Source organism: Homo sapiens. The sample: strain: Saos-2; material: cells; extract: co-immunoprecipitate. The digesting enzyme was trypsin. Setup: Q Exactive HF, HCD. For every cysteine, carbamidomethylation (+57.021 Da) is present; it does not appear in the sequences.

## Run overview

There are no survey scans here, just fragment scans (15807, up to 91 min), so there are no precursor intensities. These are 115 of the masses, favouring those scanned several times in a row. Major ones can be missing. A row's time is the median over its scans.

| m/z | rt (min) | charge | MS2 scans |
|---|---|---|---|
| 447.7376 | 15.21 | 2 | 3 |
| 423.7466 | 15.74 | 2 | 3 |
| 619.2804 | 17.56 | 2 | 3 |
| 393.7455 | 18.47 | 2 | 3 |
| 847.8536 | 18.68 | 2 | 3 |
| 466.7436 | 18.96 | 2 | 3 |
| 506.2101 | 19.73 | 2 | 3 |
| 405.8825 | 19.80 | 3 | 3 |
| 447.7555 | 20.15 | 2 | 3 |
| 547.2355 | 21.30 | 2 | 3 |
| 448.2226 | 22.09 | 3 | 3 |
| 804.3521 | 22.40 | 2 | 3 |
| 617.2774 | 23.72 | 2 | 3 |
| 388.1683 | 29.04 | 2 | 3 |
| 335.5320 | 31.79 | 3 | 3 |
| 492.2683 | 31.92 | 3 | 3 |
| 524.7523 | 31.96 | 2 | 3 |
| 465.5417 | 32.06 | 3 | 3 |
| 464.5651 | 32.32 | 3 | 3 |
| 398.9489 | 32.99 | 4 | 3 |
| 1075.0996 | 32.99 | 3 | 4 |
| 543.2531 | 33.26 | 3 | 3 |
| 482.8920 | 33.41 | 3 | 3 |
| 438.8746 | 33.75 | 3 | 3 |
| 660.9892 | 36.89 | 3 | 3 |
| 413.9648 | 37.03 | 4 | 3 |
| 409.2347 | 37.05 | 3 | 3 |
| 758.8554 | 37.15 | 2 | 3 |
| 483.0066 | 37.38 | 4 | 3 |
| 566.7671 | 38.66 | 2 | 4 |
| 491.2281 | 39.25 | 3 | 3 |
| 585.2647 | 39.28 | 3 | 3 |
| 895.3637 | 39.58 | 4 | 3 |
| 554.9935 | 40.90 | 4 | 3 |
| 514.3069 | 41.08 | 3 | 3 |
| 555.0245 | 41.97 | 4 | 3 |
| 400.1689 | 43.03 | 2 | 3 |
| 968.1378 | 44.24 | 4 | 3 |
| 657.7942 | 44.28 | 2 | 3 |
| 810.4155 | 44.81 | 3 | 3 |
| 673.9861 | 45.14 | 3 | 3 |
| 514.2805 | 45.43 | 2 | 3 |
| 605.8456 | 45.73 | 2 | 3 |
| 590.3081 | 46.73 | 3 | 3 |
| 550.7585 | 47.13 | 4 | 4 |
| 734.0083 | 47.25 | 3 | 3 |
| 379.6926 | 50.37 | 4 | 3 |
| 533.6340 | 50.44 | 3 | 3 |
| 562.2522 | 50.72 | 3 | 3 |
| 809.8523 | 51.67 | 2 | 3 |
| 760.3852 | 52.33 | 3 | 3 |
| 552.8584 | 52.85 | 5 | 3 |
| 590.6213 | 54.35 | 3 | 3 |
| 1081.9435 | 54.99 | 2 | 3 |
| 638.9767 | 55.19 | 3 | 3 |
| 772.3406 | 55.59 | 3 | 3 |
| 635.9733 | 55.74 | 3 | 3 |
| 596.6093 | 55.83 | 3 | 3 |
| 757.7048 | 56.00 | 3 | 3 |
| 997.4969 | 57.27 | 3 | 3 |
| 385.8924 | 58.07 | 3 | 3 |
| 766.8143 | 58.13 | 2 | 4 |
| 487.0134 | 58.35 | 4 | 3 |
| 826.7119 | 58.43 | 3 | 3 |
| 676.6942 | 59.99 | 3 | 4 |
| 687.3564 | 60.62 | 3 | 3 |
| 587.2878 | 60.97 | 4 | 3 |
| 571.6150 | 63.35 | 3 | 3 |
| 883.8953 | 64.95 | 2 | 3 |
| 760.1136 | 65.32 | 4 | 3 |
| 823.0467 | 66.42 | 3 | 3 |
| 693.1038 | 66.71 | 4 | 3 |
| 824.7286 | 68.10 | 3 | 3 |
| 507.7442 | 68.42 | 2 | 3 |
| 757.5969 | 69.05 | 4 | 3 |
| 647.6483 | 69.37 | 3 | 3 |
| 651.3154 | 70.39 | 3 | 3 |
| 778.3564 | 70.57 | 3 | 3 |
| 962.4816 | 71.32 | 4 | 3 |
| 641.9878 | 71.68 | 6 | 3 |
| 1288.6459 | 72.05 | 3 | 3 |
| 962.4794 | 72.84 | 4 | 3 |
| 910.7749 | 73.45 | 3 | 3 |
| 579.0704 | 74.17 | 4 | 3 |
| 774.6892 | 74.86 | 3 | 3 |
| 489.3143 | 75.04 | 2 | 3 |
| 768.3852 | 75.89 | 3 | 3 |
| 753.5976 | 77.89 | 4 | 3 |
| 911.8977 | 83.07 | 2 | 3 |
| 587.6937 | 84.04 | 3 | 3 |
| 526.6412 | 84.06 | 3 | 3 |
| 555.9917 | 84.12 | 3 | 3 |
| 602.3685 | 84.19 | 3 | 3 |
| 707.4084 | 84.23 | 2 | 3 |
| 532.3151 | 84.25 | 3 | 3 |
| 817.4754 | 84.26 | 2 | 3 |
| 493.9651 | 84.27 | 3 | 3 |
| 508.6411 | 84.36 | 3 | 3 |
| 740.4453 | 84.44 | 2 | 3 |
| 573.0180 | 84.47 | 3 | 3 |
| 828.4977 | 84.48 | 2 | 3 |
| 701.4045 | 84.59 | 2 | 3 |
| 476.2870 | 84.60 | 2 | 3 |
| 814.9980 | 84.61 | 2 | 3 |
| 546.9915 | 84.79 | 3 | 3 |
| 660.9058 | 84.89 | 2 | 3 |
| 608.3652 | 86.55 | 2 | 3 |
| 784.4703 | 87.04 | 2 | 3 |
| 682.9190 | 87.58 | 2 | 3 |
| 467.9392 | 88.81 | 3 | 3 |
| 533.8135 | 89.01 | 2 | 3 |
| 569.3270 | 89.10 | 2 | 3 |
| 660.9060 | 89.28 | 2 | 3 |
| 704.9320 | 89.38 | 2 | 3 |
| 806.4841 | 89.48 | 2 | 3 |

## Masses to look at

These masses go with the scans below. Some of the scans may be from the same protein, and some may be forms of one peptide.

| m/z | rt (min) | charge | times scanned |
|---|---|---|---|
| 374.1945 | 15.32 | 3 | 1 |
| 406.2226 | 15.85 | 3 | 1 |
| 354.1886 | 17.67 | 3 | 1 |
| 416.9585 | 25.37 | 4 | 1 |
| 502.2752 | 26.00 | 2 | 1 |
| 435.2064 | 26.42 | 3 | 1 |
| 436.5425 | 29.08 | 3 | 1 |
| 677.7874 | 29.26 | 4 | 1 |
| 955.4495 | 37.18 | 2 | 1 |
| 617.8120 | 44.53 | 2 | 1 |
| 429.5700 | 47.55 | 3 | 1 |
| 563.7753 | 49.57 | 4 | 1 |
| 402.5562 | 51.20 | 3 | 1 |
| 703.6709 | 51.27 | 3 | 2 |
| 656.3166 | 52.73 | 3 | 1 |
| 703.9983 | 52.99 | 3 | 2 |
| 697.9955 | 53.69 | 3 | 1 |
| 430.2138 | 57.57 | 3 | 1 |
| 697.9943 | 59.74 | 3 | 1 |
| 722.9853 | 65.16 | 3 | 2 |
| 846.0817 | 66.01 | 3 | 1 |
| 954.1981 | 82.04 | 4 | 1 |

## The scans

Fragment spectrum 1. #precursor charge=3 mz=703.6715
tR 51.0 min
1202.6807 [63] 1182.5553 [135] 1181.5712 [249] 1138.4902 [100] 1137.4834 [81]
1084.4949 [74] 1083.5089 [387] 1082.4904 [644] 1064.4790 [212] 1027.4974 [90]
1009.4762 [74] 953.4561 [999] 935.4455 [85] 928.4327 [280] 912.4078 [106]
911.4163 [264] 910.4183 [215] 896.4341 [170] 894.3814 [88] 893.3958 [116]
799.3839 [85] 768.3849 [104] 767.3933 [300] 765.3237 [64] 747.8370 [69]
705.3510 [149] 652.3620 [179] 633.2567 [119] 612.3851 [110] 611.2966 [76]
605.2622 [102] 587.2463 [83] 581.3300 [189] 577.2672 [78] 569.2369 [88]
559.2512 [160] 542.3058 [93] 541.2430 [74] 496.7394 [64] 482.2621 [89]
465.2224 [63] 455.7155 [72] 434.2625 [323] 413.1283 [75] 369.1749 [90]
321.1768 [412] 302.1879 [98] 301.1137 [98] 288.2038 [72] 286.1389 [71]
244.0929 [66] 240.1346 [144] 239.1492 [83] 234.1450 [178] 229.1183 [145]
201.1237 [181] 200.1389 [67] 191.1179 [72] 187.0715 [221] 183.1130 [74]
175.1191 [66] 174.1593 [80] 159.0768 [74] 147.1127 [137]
Fragment annotation: y9 (953.46), y10 (1082.49), y3 (321.18), y4 (434.26), y7 (767.39), b8 (928.43), b8-NH3 (911.42), y11 (1181.57), GE internal (187.07), b8-H2O (910.42), y10-H2O (1064.48), y5 (581.33), LS internal (201.12), y6 (652.36), y2 (234.15), y8 (896.43), EV internal (229.12), b2-NH3 (240.13), y1 (147.11), ENG internal (301.11), b3-NH3 (369.17), b9 (1027.50), b4-NH3 (482.26), y9-H2O (935.45), b7 (799.38), b2-H2O (239.15), b5-NH3 (611.30), b9-H2O (1009.48), LS-H2O internal (183.11), GE-CO internal (159.08), b8-H2O++ (455.72), GEV internal (286.14), EN internal (244.09)
Leading candidate: QKELENGEVEGEDAFLSSK [confident, 99%]
From: Leucine zipper protein 1 (LUZP1, Q86V48)

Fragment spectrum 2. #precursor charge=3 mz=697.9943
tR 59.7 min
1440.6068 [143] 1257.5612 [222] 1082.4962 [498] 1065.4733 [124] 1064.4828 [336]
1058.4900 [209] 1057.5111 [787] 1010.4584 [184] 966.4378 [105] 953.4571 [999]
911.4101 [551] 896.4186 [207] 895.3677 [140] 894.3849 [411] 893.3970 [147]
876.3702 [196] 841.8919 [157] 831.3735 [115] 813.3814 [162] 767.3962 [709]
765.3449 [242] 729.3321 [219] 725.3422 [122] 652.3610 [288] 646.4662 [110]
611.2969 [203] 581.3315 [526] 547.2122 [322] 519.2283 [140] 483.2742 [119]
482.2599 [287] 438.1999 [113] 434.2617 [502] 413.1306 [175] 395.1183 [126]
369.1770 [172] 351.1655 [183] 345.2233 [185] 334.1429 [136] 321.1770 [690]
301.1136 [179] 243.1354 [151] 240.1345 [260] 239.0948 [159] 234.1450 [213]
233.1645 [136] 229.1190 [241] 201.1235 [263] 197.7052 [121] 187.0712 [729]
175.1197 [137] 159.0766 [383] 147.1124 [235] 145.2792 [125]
Compared with scan 1, the neutral mass is about 17.03 Da lighter. Shared peaks include that scan's y2, y3, y4, y5, y6, y7, y9 and y10. Moved by the same mass: scan 1's b8 to 911.41.
Fragment annotation: y9 (953.46), GE internal (187.07), y7 (767.40), y3 (321.18), b8 (911.41), y5 (581.33), y4 (434.26), y10 (1082.50), b8-NH3 (894.38), GE-CO internal (159.08), y10-H2O (1064.48), y6 (652.36), b4 (482.26), LS internal (201.12), b2 (240.13), b7-NH3 (765.34), EV internal (229.12), y1 (147.11), y2 (234.15), b5 (611.30), b3-H2O (351.17), ENG internal (301.11), b3 (369.18), EL internal (243.14), b8-H2O (893.40), b13 (1440.61), y10-NH3 (1065.47), b6 (725.34)
Leading candidate: [-17.0265]-QKELENGEVEGEDAFLSSK [confident, 99%]
From: Leucine zipper protein 1 (LUZP1, Q86V48)

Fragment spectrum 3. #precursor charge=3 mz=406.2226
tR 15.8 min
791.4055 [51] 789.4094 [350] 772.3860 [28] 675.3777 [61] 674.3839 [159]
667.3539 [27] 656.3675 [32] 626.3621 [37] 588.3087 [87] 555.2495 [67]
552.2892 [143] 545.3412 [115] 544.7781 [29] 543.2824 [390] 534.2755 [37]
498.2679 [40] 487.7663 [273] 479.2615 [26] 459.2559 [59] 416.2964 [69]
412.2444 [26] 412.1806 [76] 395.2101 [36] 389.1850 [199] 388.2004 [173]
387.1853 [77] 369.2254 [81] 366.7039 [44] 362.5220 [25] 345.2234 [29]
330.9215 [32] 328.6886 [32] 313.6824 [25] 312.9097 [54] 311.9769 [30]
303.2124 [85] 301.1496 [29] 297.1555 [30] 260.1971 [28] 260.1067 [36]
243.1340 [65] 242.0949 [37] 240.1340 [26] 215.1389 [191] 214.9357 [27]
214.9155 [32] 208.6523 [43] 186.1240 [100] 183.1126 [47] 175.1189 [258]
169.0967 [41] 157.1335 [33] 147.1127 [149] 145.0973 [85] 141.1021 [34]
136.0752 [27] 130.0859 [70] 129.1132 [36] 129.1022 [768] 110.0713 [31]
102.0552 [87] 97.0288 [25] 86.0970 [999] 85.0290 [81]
Fragment annotation: imm(L/I) (86.10), b5 (543.28), y6 (789.41), y8++ (487.77), y1 (175.12), a2 (215.14), y5 (674.38), y9++ (552.29), y4 (545.34), GK internal (186.12), imm(E) (102.06), y2 (303.21), y3 (416.30), b2 (243.13), y7++ (459.26), y3++ (208.65), imm(R) (129.11), y6++ (395.21), y5-H2O++ (328.69), y5-H2O (656.37), GKD internal (301.15), y6-NH3 (772.39)
Leading candidate: IEGKDEEIKR [confident, 99%]
From: Leucine zipper protein 1 (LUZP1, Q86V48)

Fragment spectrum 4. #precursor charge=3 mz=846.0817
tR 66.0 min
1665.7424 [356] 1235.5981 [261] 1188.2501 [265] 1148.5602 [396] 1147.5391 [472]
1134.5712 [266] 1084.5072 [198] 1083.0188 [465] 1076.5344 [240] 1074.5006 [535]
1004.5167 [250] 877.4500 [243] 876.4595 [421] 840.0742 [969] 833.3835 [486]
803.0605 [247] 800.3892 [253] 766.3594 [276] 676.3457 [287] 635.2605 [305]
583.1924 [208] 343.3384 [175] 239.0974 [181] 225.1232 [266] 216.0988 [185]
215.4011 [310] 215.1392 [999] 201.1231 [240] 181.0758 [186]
Fragment annotation: a2 (215.14), p-H2O+++ (840.07), b19++ (1074.50), y20++ (1147.54), y19++ (1083.02), y8 (876.46), y6 (676.35), b2-H2O (225.12), y9 (1004.52), y21+++ (803.06), SL internal (201.12)
Leading candidate: ELESSEDRLDKTEQSLASELEK [probable, 90%]
From: Leucine zipper protein 1 (LUZP1, Q86V48)

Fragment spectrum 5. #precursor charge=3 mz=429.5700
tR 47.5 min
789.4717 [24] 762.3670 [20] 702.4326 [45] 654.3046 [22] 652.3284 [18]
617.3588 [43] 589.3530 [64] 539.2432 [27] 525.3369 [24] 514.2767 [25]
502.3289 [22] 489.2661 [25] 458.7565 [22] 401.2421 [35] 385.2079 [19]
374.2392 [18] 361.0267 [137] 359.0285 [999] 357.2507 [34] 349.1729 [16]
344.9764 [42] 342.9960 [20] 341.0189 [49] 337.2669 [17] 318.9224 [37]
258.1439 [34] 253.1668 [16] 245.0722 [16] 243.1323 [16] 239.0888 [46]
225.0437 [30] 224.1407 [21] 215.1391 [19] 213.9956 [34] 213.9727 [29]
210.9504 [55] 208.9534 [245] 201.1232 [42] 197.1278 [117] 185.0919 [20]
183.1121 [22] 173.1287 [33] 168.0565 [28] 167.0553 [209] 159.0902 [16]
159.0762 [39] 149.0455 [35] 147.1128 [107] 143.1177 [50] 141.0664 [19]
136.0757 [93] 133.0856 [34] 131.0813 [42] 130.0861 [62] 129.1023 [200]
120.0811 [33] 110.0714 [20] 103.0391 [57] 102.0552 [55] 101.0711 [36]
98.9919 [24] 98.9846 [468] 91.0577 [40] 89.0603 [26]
Fragment annotation: y1-H2O (129.10), y1 (147.11), y1-NH3 (130.09), imm(E) (102.06), y5 (617.36), a1 (101.07), y7++ (401.24), y2-NH3 (258.14), b5-H2O (539.24), y4 (489.27), y9-H2O++ (514.28), y8++ (458.76), b2-H2O (224.14), y3 (374.24), b6-H2O (652.33)
Leading candidate: QLEDALKDVQK [probable, 90%]
From: Uveal autoantigen with coiled-coil domains and ankyrin repeats (UACA, Q9BZF9)

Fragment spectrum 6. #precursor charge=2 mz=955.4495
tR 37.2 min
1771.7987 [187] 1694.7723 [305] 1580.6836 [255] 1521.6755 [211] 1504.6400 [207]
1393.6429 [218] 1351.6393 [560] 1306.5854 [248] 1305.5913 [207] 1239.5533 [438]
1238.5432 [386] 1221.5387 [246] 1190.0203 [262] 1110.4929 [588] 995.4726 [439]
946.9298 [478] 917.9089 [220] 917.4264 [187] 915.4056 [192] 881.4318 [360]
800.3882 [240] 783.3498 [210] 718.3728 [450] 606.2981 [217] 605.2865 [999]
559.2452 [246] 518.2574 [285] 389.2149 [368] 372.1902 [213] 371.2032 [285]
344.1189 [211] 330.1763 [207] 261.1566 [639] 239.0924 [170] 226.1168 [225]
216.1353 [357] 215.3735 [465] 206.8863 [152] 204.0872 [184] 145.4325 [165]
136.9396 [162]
Fragment annotation: y5 (605.29), y2 (261.16), y9 (1110.49), y11 (1351.64), p-NH3++ (946.93), y6 (718.37), y8 (995.47), y10 isotope (1239.55), y10 (1238.54), y3 (389.21), y7 (881.43), b2 (216.14), y14 (1694.77), y3-H2O (371.20), y4 (518.26), b11 isotope (1306.59), y10-NH3 (1221.54), b5 (559.25), b7 (800.39), y3-NH3 (372.19), NND internal (344.12), b13 (1521.68), b7-NH3 (783.35), b13-NH3 (1504.64), b3 (330.18), b11 (1305.59), b8 (915.41)
Leading candidate: SKNNDLQDNYLSEQNK [confident, 99%]
From: Leucine zipper protein 1 (LUZP1, Q86V48)

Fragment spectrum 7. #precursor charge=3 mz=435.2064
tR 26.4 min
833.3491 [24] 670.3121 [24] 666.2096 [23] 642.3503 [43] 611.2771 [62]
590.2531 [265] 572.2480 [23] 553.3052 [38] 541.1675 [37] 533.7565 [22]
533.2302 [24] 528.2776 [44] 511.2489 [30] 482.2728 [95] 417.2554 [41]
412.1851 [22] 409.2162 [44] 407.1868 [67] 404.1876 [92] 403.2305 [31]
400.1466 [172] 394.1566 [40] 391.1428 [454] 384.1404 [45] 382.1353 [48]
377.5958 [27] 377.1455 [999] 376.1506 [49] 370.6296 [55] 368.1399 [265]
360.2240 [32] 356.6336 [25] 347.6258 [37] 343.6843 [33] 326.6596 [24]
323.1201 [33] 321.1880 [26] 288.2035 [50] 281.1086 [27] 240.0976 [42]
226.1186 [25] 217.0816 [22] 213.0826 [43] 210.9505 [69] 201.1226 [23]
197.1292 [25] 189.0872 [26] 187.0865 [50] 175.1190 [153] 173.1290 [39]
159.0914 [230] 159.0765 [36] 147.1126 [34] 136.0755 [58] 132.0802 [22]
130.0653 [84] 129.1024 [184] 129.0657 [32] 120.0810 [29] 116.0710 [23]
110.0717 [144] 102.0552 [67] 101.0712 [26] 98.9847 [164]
Fragment annotation: y5 (590.25), imm(W) (159.09), y1 (175.12), y3 (404.19), imm(E) (102.06), b5 (528.28), b5-NH3 (511.25), imm(Q) (101.07), b2-H2O (226.12), y7 (833.35), y4 (533.23)
Leading candidate: KDVQGWGENDR [confident, 99%]
From: Serine/threonine-protein phosphatase PP1-beta catalytic subunit (PPP1CB, P62140) (or a close relative)

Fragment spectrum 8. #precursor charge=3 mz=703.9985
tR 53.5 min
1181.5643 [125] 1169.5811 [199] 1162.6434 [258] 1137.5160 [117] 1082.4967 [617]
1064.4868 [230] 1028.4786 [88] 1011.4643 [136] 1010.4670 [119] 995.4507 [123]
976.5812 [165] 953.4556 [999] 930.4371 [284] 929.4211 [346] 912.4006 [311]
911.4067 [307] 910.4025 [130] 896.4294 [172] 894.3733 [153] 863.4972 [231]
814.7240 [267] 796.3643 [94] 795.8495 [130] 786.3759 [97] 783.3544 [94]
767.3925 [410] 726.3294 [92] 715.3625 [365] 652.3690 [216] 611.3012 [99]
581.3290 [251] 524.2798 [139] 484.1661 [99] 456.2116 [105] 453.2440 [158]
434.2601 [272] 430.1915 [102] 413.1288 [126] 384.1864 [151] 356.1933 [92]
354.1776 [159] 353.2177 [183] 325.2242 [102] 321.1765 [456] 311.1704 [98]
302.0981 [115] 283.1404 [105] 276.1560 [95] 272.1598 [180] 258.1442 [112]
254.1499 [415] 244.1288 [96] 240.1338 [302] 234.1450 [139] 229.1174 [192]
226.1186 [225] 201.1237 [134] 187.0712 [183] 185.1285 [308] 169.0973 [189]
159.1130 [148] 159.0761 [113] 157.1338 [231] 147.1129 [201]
Relative to scan 1, this peptide measures about 0.98 Da heavier. Shared peaks include that scan's y4, y5, y6, y7, y8, y9, y10 and y11. Shifted by that mass: scan 1's b8 to 929.42, b9 to 1028.48.
Fragment annotation: y9 (953.46), y10 (1082.50), y3 (321.18), y7 (767.39), b8 (929.42), b8-NH3 (912.40), b8-H2O (911.41), b2-NH3 (240.13), y4 (434.26), y5 (581.33), y10-H2O (1064.49), y6 (652.37), y1 (147.11), EV internal (229.12), GE internal (187.07), y8 (896.43), y2 (234.15), b9-NH3 (1011.46), LS internal (201.12), y11 (1181.56), EN[+0.9840]G internal (302.10), GE-CO internal (159.08), KE internal (258.14), b8-H2O++ (456.21), b5-NH3 (611.30), b7-NH3 (783.35), b6-NH3 (726.33), b9 (1028.48)
Leading candidate: QKELEN[+0.9840]GEVEGEDAFLSSK [probable, 90%]; or Q[+0.9840]KELENGEVEGEDAFLSSK [unlikely, 5%]
From: Leucine zipper protein 1 (LUZP1, Q86V48)

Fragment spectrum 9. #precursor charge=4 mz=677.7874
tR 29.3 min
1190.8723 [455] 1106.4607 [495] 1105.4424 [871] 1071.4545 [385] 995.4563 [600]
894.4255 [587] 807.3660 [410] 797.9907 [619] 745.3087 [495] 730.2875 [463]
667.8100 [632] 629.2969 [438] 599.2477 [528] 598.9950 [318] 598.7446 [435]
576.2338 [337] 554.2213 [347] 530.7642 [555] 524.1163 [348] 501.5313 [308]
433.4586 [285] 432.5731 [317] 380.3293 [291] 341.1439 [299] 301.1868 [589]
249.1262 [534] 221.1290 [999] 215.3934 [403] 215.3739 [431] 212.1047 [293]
Fragment annotation: -
Leading candidate: not identified

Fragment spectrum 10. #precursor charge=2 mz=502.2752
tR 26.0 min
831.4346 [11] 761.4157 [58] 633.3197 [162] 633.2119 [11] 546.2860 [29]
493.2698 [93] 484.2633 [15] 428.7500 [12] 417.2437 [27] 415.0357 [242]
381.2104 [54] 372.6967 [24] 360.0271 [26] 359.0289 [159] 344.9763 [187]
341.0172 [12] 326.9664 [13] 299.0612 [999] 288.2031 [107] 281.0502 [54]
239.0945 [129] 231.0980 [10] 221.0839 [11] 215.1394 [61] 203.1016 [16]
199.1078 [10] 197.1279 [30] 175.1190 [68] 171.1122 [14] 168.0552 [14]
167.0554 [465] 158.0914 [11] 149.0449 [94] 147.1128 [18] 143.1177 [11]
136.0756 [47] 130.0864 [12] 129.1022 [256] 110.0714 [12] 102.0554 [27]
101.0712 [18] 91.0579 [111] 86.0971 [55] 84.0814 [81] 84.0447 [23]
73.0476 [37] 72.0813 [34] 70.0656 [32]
Fragment annotation: y5 (633.32), p-H2O++ (493.27), imm(K-NH3) (84.08), y1 (175.12), a2 (215.14), y6 (761.42), imm(L/I) (86.10), y6++ (381.21), y4 (546.29), y3 (417.24), a1 (102.06), y6-NH3++ (372.70), imm(E-H2O) (84.04), y7-H2O++ (428.75), y1-NH3 (158.09)
Leading candidate: ELKSEIER [confident, 98%]
From: Leucine zipper protein 1 (LUZP1, Q86V48)

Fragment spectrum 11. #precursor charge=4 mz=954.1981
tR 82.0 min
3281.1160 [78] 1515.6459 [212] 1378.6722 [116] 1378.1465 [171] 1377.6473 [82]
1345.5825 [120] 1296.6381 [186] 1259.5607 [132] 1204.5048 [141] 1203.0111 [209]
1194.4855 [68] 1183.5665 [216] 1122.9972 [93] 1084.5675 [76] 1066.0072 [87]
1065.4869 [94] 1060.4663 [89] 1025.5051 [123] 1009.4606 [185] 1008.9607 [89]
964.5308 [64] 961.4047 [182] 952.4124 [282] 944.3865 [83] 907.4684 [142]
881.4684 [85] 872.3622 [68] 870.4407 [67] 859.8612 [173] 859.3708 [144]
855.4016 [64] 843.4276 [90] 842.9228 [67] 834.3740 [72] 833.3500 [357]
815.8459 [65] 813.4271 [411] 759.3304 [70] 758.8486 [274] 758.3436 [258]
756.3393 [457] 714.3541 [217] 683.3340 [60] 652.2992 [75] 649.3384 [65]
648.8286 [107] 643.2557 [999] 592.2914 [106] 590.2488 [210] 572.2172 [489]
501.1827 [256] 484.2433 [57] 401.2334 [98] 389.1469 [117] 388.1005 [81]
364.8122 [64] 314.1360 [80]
Fragment annotation: b7 (813.43), y7 (833.35), y16++ (952.41), y13++ isotope (758.85), y13++ (758.34), b6 (714.35), b11 (1183.57), y13 (1515.65), y5 (590.25), y20++ (1203.01), b12 (1296.64), y17++ isotope (1009.46), y8 (961.40), b24++ isotope (1378.15), y15++ (859.37), y21++ (1259.56), b9 (1025.51), LCD internal (389.15), b12++ (648.83), b11++ (592.29), b3 (401.23), y18++ (1065.49), y19++ (1123.00), y9 (1060.47), y17++ (1008.96), y8-NH3 (944.39), b24++ (1377.65), y11++ (652.30), b15-NH3++ (834.37), y20-NH3++ (1194.49), y14++ (815.85), PDKDVQ internal (683.33)
Leading candidate: IMRPTDVPDTGLLCDLLWSDPDKDVQGWGENDR [confident, 99%]
From: Serine/threonine-protein phosphatase PP1-beta catalytic subunit (PPP1CB, P62140)

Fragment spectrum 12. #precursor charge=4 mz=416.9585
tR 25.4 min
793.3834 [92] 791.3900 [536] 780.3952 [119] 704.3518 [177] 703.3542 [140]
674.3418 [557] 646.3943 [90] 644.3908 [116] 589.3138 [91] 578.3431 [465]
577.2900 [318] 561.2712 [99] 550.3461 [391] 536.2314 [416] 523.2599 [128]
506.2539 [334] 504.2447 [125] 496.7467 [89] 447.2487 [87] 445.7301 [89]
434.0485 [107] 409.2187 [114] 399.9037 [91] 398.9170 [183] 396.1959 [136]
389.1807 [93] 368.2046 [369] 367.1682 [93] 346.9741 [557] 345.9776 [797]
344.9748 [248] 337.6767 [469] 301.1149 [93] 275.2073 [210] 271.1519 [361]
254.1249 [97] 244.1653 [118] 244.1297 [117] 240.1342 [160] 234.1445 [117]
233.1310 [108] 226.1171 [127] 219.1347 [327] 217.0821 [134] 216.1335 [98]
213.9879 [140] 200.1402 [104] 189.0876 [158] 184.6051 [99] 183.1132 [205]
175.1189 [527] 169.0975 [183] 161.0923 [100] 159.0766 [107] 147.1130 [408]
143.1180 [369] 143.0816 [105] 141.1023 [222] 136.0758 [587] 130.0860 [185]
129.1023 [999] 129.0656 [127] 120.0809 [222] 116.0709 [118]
Fragment annotation: y1-H2O (129.10), imm(Y) (136.08), y7 (791.39), b4 (536.23), y1 (147.11), y2 (275.21), y1-NH3 (130.09), y6 (704.35), PAA internal (240.13), y7++ (396.20), b2-H2O (226.12), b2 (244.13), a2 (216.13), QGD internal (301.11), b3-H2O (389.18), y8++ (445.73), y4 (447.25)
Leading candidate: DKYEPAAVSEQGDKK [confident, 99%]
From: Sodium/potassium-transporting ATPase subunit alpha-1 (ATP1A1, P05023)
Likely co-fragmented peptide: NRPPLPAGTNSK [z=3] - y2 (234.14), b2 (271.15), b3 (368.20), y5 (506.25), y6 (577.29), y7 (674.34)

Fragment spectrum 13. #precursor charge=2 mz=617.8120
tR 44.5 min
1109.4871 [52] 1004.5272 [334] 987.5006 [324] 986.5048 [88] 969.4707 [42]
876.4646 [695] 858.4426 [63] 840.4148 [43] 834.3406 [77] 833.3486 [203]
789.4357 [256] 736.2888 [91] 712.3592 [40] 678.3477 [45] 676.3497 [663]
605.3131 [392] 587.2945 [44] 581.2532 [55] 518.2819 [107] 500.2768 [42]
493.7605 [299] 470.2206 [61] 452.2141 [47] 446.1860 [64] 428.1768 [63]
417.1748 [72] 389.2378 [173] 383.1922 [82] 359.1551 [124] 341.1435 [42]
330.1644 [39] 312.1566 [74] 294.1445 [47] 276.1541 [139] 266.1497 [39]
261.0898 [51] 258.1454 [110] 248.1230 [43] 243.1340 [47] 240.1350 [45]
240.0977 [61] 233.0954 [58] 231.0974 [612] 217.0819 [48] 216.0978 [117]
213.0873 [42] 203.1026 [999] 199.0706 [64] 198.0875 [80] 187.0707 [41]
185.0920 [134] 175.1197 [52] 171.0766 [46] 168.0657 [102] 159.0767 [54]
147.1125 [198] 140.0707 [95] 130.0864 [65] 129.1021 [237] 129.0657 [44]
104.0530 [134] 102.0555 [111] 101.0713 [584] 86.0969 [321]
Against scan 4, this peptide measures about 1301.61 Da lighter. Shared peaks include that scan's y6, y8 and y9.
Fragment annotation: a2 (203.10), y8 (876.46), y6 (676.35), b2 (231.10), imm(Q) (101.07), y5 (605.31), y9 (1004.53), y9-NH3 (987.50), imm(L/I) (86.10), y9-H2O++ (493.76), y7 (789.44), y1-H2O (129.10), y1 (147.11), y3 (389.24), y2 (276.15), b3 (359.16), QS internal (216.10), imm(E) (102.06), y2-H2O (258.15), y4 (518.28), y9-H2O (986.50), QS-H2O internal (198.09), y1-NH3 (130.09), b4 (446.19), SE-H2O internal (199.07), b4-H2O (428.18), AS internal (159.08), SE internal (217.08), EL internal (243.13), b3-H2O (341.14), b2-H2O (213.09), y6-NH3++ (330.16)
Leading candidate: TEQSLASELEK [confident, 99%]
From: Leucine zipper protein 1 (LUZP1, Q86V48)

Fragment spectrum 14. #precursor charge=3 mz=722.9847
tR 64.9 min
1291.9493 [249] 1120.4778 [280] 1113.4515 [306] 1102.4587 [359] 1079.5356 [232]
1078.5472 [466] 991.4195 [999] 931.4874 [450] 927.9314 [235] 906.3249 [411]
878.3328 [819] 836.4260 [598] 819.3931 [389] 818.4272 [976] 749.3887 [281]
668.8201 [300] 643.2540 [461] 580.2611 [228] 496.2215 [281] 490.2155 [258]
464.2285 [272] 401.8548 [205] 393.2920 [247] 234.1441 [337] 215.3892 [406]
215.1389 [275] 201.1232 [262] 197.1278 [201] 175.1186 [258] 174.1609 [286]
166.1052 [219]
Fragment annotation: -
Leading candidate: not identified

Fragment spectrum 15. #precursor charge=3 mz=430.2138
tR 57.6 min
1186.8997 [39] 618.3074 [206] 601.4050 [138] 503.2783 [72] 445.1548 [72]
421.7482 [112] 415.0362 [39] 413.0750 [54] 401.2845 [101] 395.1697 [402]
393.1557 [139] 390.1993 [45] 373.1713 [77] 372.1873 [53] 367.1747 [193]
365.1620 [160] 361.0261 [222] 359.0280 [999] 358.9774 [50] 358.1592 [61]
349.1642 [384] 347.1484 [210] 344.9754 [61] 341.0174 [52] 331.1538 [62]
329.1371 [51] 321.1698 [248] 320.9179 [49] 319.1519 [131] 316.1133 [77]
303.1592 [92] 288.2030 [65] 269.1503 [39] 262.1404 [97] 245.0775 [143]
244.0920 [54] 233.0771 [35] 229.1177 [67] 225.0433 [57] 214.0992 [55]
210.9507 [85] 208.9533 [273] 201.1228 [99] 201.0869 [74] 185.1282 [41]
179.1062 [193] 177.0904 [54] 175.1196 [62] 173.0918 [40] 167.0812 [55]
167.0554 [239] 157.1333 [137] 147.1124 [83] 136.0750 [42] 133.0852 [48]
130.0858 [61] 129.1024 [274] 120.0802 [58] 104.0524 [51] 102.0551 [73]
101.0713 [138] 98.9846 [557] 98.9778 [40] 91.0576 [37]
Fragment annotation: y1-H2O (129.10), y5 (618.31), imm(Q) (101.07), y2 (262.14), y1 (147.11), b3 (316.11), y3-NH3 (373.17), b2 (201.09), imm(E) (102.06), y4 (503.28), b4 (445.15), y1-NH3 (130.09), y3-H2O (372.19), y3 (390.20), a2 (173.09)
Leading candidate: AEDELLDLQDK [probable, 90%]
From: Leucine zipper protein 1 (LUZP1, Q86V48)

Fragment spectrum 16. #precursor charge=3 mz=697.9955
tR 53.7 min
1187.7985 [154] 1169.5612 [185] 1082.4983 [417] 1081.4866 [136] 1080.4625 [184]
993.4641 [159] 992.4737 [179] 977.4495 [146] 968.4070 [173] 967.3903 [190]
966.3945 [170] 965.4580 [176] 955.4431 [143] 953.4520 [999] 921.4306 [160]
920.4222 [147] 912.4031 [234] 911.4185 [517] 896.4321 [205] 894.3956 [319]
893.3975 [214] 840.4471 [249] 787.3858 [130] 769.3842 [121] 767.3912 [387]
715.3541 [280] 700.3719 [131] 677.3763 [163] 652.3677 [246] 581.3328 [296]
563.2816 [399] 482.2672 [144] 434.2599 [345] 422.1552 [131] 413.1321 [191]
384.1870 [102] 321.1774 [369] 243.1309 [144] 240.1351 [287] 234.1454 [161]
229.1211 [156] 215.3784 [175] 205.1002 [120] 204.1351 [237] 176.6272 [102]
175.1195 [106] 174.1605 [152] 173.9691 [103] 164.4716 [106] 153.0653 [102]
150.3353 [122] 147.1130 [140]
Same precursor as scan 2, but 6 min earlier. Recurring here: scan 2's y2, y3, y4, y5, y6, y7, y9 and y10.
Fragment annotation: y9 (953.45), b8 (911.42), y10 (1082.50), y7 (767.39), y3 (321.18), y4 (434.26), b8-NH3 (894.40), y5 (581.33), b2 (240.14), y6 (652.37), b8-H2O (893.40), y8 (896.43), b9-H2O (992.47), y2 (234.15), b9-NH3 (993.46), b4 (482.27), y1 (147.11)
Leading candidate: [-17.0265]-QKELENGEVEGEDAFLSSK [confident, 99%]
From: Leucine zipper protein 1 (LUZP1, Q86V48)

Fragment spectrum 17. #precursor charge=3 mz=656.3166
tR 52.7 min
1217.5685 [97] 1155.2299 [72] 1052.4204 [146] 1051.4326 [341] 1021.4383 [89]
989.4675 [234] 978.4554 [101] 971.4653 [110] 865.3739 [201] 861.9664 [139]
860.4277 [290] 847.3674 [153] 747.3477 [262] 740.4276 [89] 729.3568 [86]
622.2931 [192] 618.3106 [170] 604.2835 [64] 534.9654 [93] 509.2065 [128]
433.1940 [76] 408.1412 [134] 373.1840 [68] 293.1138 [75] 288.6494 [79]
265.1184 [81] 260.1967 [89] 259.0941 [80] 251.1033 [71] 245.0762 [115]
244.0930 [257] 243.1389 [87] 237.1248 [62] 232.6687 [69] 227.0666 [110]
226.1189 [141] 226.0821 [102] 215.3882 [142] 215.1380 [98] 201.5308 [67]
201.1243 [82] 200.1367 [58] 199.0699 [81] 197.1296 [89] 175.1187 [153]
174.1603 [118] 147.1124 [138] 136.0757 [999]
Fragment annotation: y7 (860.43), y6 (747.35), y8 (989.47), b7 (865.37), b5 (622.29), y5 (618.31), b7-H2O (847.37), y1 (147.11), b4 (509.21), y8-H2O (971.47), b8 (978.46), y10 (1217.57), y2 (260.20), b7++ (433.19), b5-H2O (604.28)
Leading candidate: EHQNIQDLEIENEDLK [confident, 99%]
From: Uveal autoantigen with coiled-coil domains and ankyrin repeats (UACA, Q9BZF9)

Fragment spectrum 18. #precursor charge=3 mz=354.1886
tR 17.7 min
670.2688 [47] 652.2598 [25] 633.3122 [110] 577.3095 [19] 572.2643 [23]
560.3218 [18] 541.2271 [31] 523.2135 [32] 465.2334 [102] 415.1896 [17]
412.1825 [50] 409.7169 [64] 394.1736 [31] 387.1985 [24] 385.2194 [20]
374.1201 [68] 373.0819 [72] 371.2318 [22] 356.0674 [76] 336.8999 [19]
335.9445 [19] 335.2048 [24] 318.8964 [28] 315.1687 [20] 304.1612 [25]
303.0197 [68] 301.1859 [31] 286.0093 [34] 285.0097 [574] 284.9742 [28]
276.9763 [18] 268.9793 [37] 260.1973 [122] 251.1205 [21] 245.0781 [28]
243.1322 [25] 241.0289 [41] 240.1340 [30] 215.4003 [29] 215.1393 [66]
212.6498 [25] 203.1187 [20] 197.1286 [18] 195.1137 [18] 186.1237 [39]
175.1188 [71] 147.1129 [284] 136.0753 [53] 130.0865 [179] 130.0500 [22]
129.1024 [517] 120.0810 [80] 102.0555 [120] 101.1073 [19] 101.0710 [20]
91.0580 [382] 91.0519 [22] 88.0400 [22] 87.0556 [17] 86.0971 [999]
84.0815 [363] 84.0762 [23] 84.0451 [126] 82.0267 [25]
Against scan 3, this peptide measures about 156.10 Da lighter. Shared peaks include that scan's b2. Moved by the same mass, divided by the ion's charge: that scan's y2 to 147.11 (y1 here), y3 to 260.20 (y2 here), y6 to 633.31 (y5 here), y8++ to 409.72 (y7++ here).
Fragment annotation: imm(L/I) (86.10), y1-H2O (129.10), imm(K-NH3) (84.08), y1 (147.11), y1-NH3 (130.09), imm(E-H2O) (84.05), y2 (260.20), imm(E) (102.06), y5 (633.31), y8-H2O++ (465.23), DEE internal (374.12), a2 (215.14), y7++ (409.72), b2 (243.13), y3-H2O (371.23), imm(D) (88.04), EGK internal (315.17), imm(K) (101.11)
Leading candidate: IEGKDEEIK [confident, 98%]
From: Leucine zipper protein 1 (LUZP1, Q86V48)

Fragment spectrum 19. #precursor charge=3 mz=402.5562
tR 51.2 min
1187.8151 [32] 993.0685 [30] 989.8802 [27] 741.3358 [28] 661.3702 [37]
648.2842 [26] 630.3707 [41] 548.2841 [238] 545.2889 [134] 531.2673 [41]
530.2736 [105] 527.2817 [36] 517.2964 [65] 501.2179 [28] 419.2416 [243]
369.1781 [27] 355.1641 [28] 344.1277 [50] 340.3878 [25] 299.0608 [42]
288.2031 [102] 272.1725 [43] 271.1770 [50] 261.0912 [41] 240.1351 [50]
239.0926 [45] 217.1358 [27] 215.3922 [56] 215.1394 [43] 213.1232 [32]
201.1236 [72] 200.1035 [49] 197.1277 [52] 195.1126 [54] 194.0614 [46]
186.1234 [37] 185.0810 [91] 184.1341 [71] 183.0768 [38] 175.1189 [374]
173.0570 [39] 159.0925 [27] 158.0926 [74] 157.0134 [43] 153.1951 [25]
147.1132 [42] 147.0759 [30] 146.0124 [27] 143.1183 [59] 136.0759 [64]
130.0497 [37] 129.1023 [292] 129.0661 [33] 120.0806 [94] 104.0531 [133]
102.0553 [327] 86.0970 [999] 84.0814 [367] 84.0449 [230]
Fragment annotation: imm(L/I) (86.10), y1 (175.12), imm(K-NH3) (84.08), imm(E) (102.06), y3 (419.24), y4 (548.28), imm(E-H2O) (84.04), b5 (545.29), imm(M) (104.05), y4-H2O (530.27), y2 (288.20), y1-NH3 (158.09), IS internal (201.12), a5 (517.30), y2-NH3 (271.18), EM internal (261.09), y5 (661.37), b5-H2O (527.28)
Leading candidate: KISSELEMLR [confident, 99%]
From: Leucine zipper protein 1 (LUZP1, Q86V48)

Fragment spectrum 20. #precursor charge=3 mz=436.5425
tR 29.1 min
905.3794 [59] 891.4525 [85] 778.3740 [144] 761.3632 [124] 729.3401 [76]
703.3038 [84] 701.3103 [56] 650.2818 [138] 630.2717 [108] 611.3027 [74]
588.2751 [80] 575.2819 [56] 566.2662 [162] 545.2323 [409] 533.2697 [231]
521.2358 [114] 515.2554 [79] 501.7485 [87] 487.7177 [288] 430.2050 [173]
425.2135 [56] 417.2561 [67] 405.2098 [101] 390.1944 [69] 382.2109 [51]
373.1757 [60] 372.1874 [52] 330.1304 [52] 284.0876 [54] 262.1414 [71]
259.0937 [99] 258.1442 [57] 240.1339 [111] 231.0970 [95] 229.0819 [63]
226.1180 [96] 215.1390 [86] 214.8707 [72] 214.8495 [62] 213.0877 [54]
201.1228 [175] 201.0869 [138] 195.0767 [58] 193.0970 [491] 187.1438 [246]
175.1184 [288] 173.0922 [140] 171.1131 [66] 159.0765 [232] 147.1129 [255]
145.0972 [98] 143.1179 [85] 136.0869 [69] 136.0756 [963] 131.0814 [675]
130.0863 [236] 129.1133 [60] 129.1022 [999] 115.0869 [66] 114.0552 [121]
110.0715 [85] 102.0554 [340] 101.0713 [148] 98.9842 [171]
Fragment annotation: y1-H2O (129.10), a2 (131.08), imm(E) (102.06), y1 (147.11), y1-NH3 (130.09), b2 (159.08), y9-H2O++ (566.27), imm(Q) (101.07), y6 (778.37), y5 (650.28), y6-NH3 (761.36), y4 (521.24), y8-H2O++ (501.75), y7 (891.45), y2 (262.14), y3 (390.19), y3-NH3 (373.18), y9++ (575.28), AEE internal (330.13), y3-H2O (372.19)
Leading candidate: SAEELKEMQDK [confident, 99%]
From: Structural maintenance of chromosomes protein 2 (SMC2, O95347)

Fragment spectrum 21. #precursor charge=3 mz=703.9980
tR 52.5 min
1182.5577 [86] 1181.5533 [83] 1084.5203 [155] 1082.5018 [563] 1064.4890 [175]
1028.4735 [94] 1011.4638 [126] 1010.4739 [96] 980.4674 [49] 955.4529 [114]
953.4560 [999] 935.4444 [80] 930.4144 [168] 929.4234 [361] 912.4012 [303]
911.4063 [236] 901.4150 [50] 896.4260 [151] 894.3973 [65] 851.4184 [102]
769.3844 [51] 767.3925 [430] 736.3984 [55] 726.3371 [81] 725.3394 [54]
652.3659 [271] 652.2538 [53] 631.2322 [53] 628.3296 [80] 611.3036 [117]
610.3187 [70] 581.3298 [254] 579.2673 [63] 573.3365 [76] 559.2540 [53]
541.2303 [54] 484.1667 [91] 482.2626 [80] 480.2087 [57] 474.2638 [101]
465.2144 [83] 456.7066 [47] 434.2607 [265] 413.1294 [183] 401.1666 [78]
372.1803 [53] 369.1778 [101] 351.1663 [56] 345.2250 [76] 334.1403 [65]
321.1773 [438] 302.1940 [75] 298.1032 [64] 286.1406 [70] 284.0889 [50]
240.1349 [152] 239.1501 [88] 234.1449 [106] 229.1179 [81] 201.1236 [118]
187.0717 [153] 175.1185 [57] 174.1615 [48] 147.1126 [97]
The same precursor as scan 8. Shared peaks include scan 8's y3, y4, y5, y6, y7, y8, y9 and y10.
Fragment annotation: y9 (953.46), y10 (1082.50), y3 (321.18), y7 (767.39), b8 (929.42), b8-NH3 (912.40), y6 (652.37), y4 (434.26), y5 (581.33), b8-H2O (911.41), y10-H2O (1064.49), b17-NH3++ (930.41), GE internal (187.07), b2-NH3 (240.13), y8 (896.43), b9-NH3 (1011.46), LS internal (201.12), b5-NH3 (611.30), y2 (234.14), b3-NH3 (369.18), y1 (147.11), b9-H2O (1010.47), b2-H2O (239.15), b8++ (465.21), b6-NH3 (726.34), EV internal (229.12), b5 (628.33), y9-H2O (935.44), b4-NH3 (482.26), N[+0.9840]GEV internal (401.17), GEV internal (286.14), b5-H2O (610.32), DAF internal (334.14), b10++ (579.27), b6-H2O (725.34), b6++ (372.18)
Leading candidate: QKELEN[+0.9840]GEVEGEDAFLSSK [confident, 98%]
From: Leucine zipper protein 1 (LUZP1, Q86V48)

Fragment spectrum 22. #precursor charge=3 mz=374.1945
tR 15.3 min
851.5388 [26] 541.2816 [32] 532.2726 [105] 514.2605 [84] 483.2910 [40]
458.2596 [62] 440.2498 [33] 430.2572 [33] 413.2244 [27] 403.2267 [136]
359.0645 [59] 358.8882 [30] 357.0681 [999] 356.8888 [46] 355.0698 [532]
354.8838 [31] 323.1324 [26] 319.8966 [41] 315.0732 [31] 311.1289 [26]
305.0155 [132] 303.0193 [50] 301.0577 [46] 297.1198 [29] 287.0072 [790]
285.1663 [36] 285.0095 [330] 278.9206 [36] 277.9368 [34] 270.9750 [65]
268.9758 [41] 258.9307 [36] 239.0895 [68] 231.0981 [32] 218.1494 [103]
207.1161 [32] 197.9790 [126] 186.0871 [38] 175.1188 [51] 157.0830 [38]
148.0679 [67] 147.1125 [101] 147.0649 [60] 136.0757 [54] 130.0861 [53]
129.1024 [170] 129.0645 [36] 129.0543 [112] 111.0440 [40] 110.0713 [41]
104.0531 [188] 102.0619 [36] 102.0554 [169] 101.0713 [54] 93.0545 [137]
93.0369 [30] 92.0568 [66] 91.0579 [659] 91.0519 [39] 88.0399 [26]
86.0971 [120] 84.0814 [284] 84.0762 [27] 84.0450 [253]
Fragment annotation: imm(K-NH3) (84.08), imm(E-H2O) (84.05), imm(M) (104.05), y1-H2O (129.10), imm(E) (102.06), y4 (403.23), y5 (532.27), y2 (218.15), y1 (147.11), y5-H2O (514.26), b4 (458.26), imm(Q) (101.07), y1-NH3 (130.09), b4-H2O (440.25)
Leading candidate: KVTEMEGQAK [probable, 90%]
From: Uveal autoantigen with coiled-coil domains and ankyrin repeats (UACA, Q9BZF9)

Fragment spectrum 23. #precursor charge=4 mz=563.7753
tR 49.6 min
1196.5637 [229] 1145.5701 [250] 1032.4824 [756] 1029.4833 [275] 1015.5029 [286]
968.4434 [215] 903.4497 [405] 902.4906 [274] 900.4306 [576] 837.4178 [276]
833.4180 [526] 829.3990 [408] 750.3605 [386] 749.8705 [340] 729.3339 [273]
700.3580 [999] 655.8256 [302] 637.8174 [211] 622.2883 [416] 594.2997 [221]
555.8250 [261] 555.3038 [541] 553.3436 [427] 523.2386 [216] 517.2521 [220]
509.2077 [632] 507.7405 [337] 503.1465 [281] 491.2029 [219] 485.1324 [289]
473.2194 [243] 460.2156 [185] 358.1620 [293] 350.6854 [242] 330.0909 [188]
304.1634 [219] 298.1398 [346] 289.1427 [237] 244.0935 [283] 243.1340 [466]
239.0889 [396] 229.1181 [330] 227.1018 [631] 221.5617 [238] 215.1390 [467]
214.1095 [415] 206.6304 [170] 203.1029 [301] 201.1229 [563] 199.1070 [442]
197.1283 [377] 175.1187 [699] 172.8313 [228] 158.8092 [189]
Relative to scan 17, this peptide measures about 285.14 Da heavier. Recurring here: scan 17's b4 and b5. Moved by the same mass: scan 17's y5 to 903.45 (y7 here), y6 to 1032.48 (y8 here), y7 to 1145.57 (y9 here).
Fragment annotation: y8 (1032.48), y1 (175.12), b4 (509.21), b5 (622.29), y7 (903.45), b6 (750.36), y8-H2O++ (507.74), DLE internal (358.16), y9 (1145.57), a5 (594.30), y2 (304.16), b4-H2O (491.20), y10++ (637.82)
Leading candidate: EHQNIQDLEIENEDLKER [confident, 99%]
From: Uveal autoantigen with coiled-coil domains and ankyrin repeats (UACA, Q9BZF9)

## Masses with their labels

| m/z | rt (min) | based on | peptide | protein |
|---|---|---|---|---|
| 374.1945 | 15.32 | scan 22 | KVTEMEGQAK | UACA |
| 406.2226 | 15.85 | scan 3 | IEGKDEEIKR | LUZP1 |
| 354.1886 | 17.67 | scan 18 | IEGKDEEIK | LUZP1 |
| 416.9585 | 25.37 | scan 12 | DKYEPAAVSEQGDKK | ATP1A1 |
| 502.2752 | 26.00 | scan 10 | ELKSEIER | LUZP1 |
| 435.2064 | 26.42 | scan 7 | KDVQGWGENDR | PPP1CB (or a close relative) |
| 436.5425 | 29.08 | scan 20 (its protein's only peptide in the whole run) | SAEELKEMQDK | SMC2 (rests on one peptide) |
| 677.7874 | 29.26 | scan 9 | no label | - |
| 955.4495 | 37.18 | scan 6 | SKNNDLQDNYLSEQNK | LUZP1 |
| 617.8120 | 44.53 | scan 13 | TEQSLASELEK | LUZP1 |
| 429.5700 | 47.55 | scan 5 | QLEDALKDVQK | UACA |
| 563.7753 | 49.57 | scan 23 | EHQNIQDLEIENEDLKER | UACA |
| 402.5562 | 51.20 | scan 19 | KISSELEMLR | LUZP1 |
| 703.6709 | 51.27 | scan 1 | QKELENGEVEGEDAFLSSK | LUZP1 |
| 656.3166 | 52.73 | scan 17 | EHQNIQDLEIENEDLK | UACA |
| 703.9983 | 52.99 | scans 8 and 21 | QKELEN[+0.9840]GEVEGEDAFLSSK | LUZP1 |
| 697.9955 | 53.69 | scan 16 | [-17.0265]-QKELENGEVEGEDAFLSSK | LUZP1 |
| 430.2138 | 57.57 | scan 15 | AEDELLDLQDK | LUZP1 |
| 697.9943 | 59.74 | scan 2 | [-17.0265]-QKELENGEVEGEDAFLSSK | LUZP1 |
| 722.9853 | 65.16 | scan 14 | no label | - |
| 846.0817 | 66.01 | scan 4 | ELESSEDRLDKTEQSLASELEK | LUZP1 |
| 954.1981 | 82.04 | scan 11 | IMRPTDVPDTGLLCDLLWSDPDKDVQGWGENDR | PPP1CB |

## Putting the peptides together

- Scans 1, 2, 3, 4, 6, 8, 10, 13, 15, 16, 18, 19 and 21: 9 peptides of Leucine zipper protein 1 (LUZP1, Q86V48). These scans cover residues 40-50, 75-84, 105-112, 150-159, 164-185, 317-332 and 350-368 of its 1076 residues.
- Scans 5, 17, 22 and 23: 4 peptides of Uveal autoantigen with coiled-coil domains and ankyrin repeats (UACA, Q9BZF9). These scans cover residues 292-309, 494-504 and 608-617 of its 1416 residues.
- Scans 7 and 11: 2 peptides of Serine/threonine-protein phosphatase PP1-beta catalytic subunit (PPP1CB, P62140). These scans cover residues 188-220 of its 327 residues. 1 of the peptides could also come from a close relative.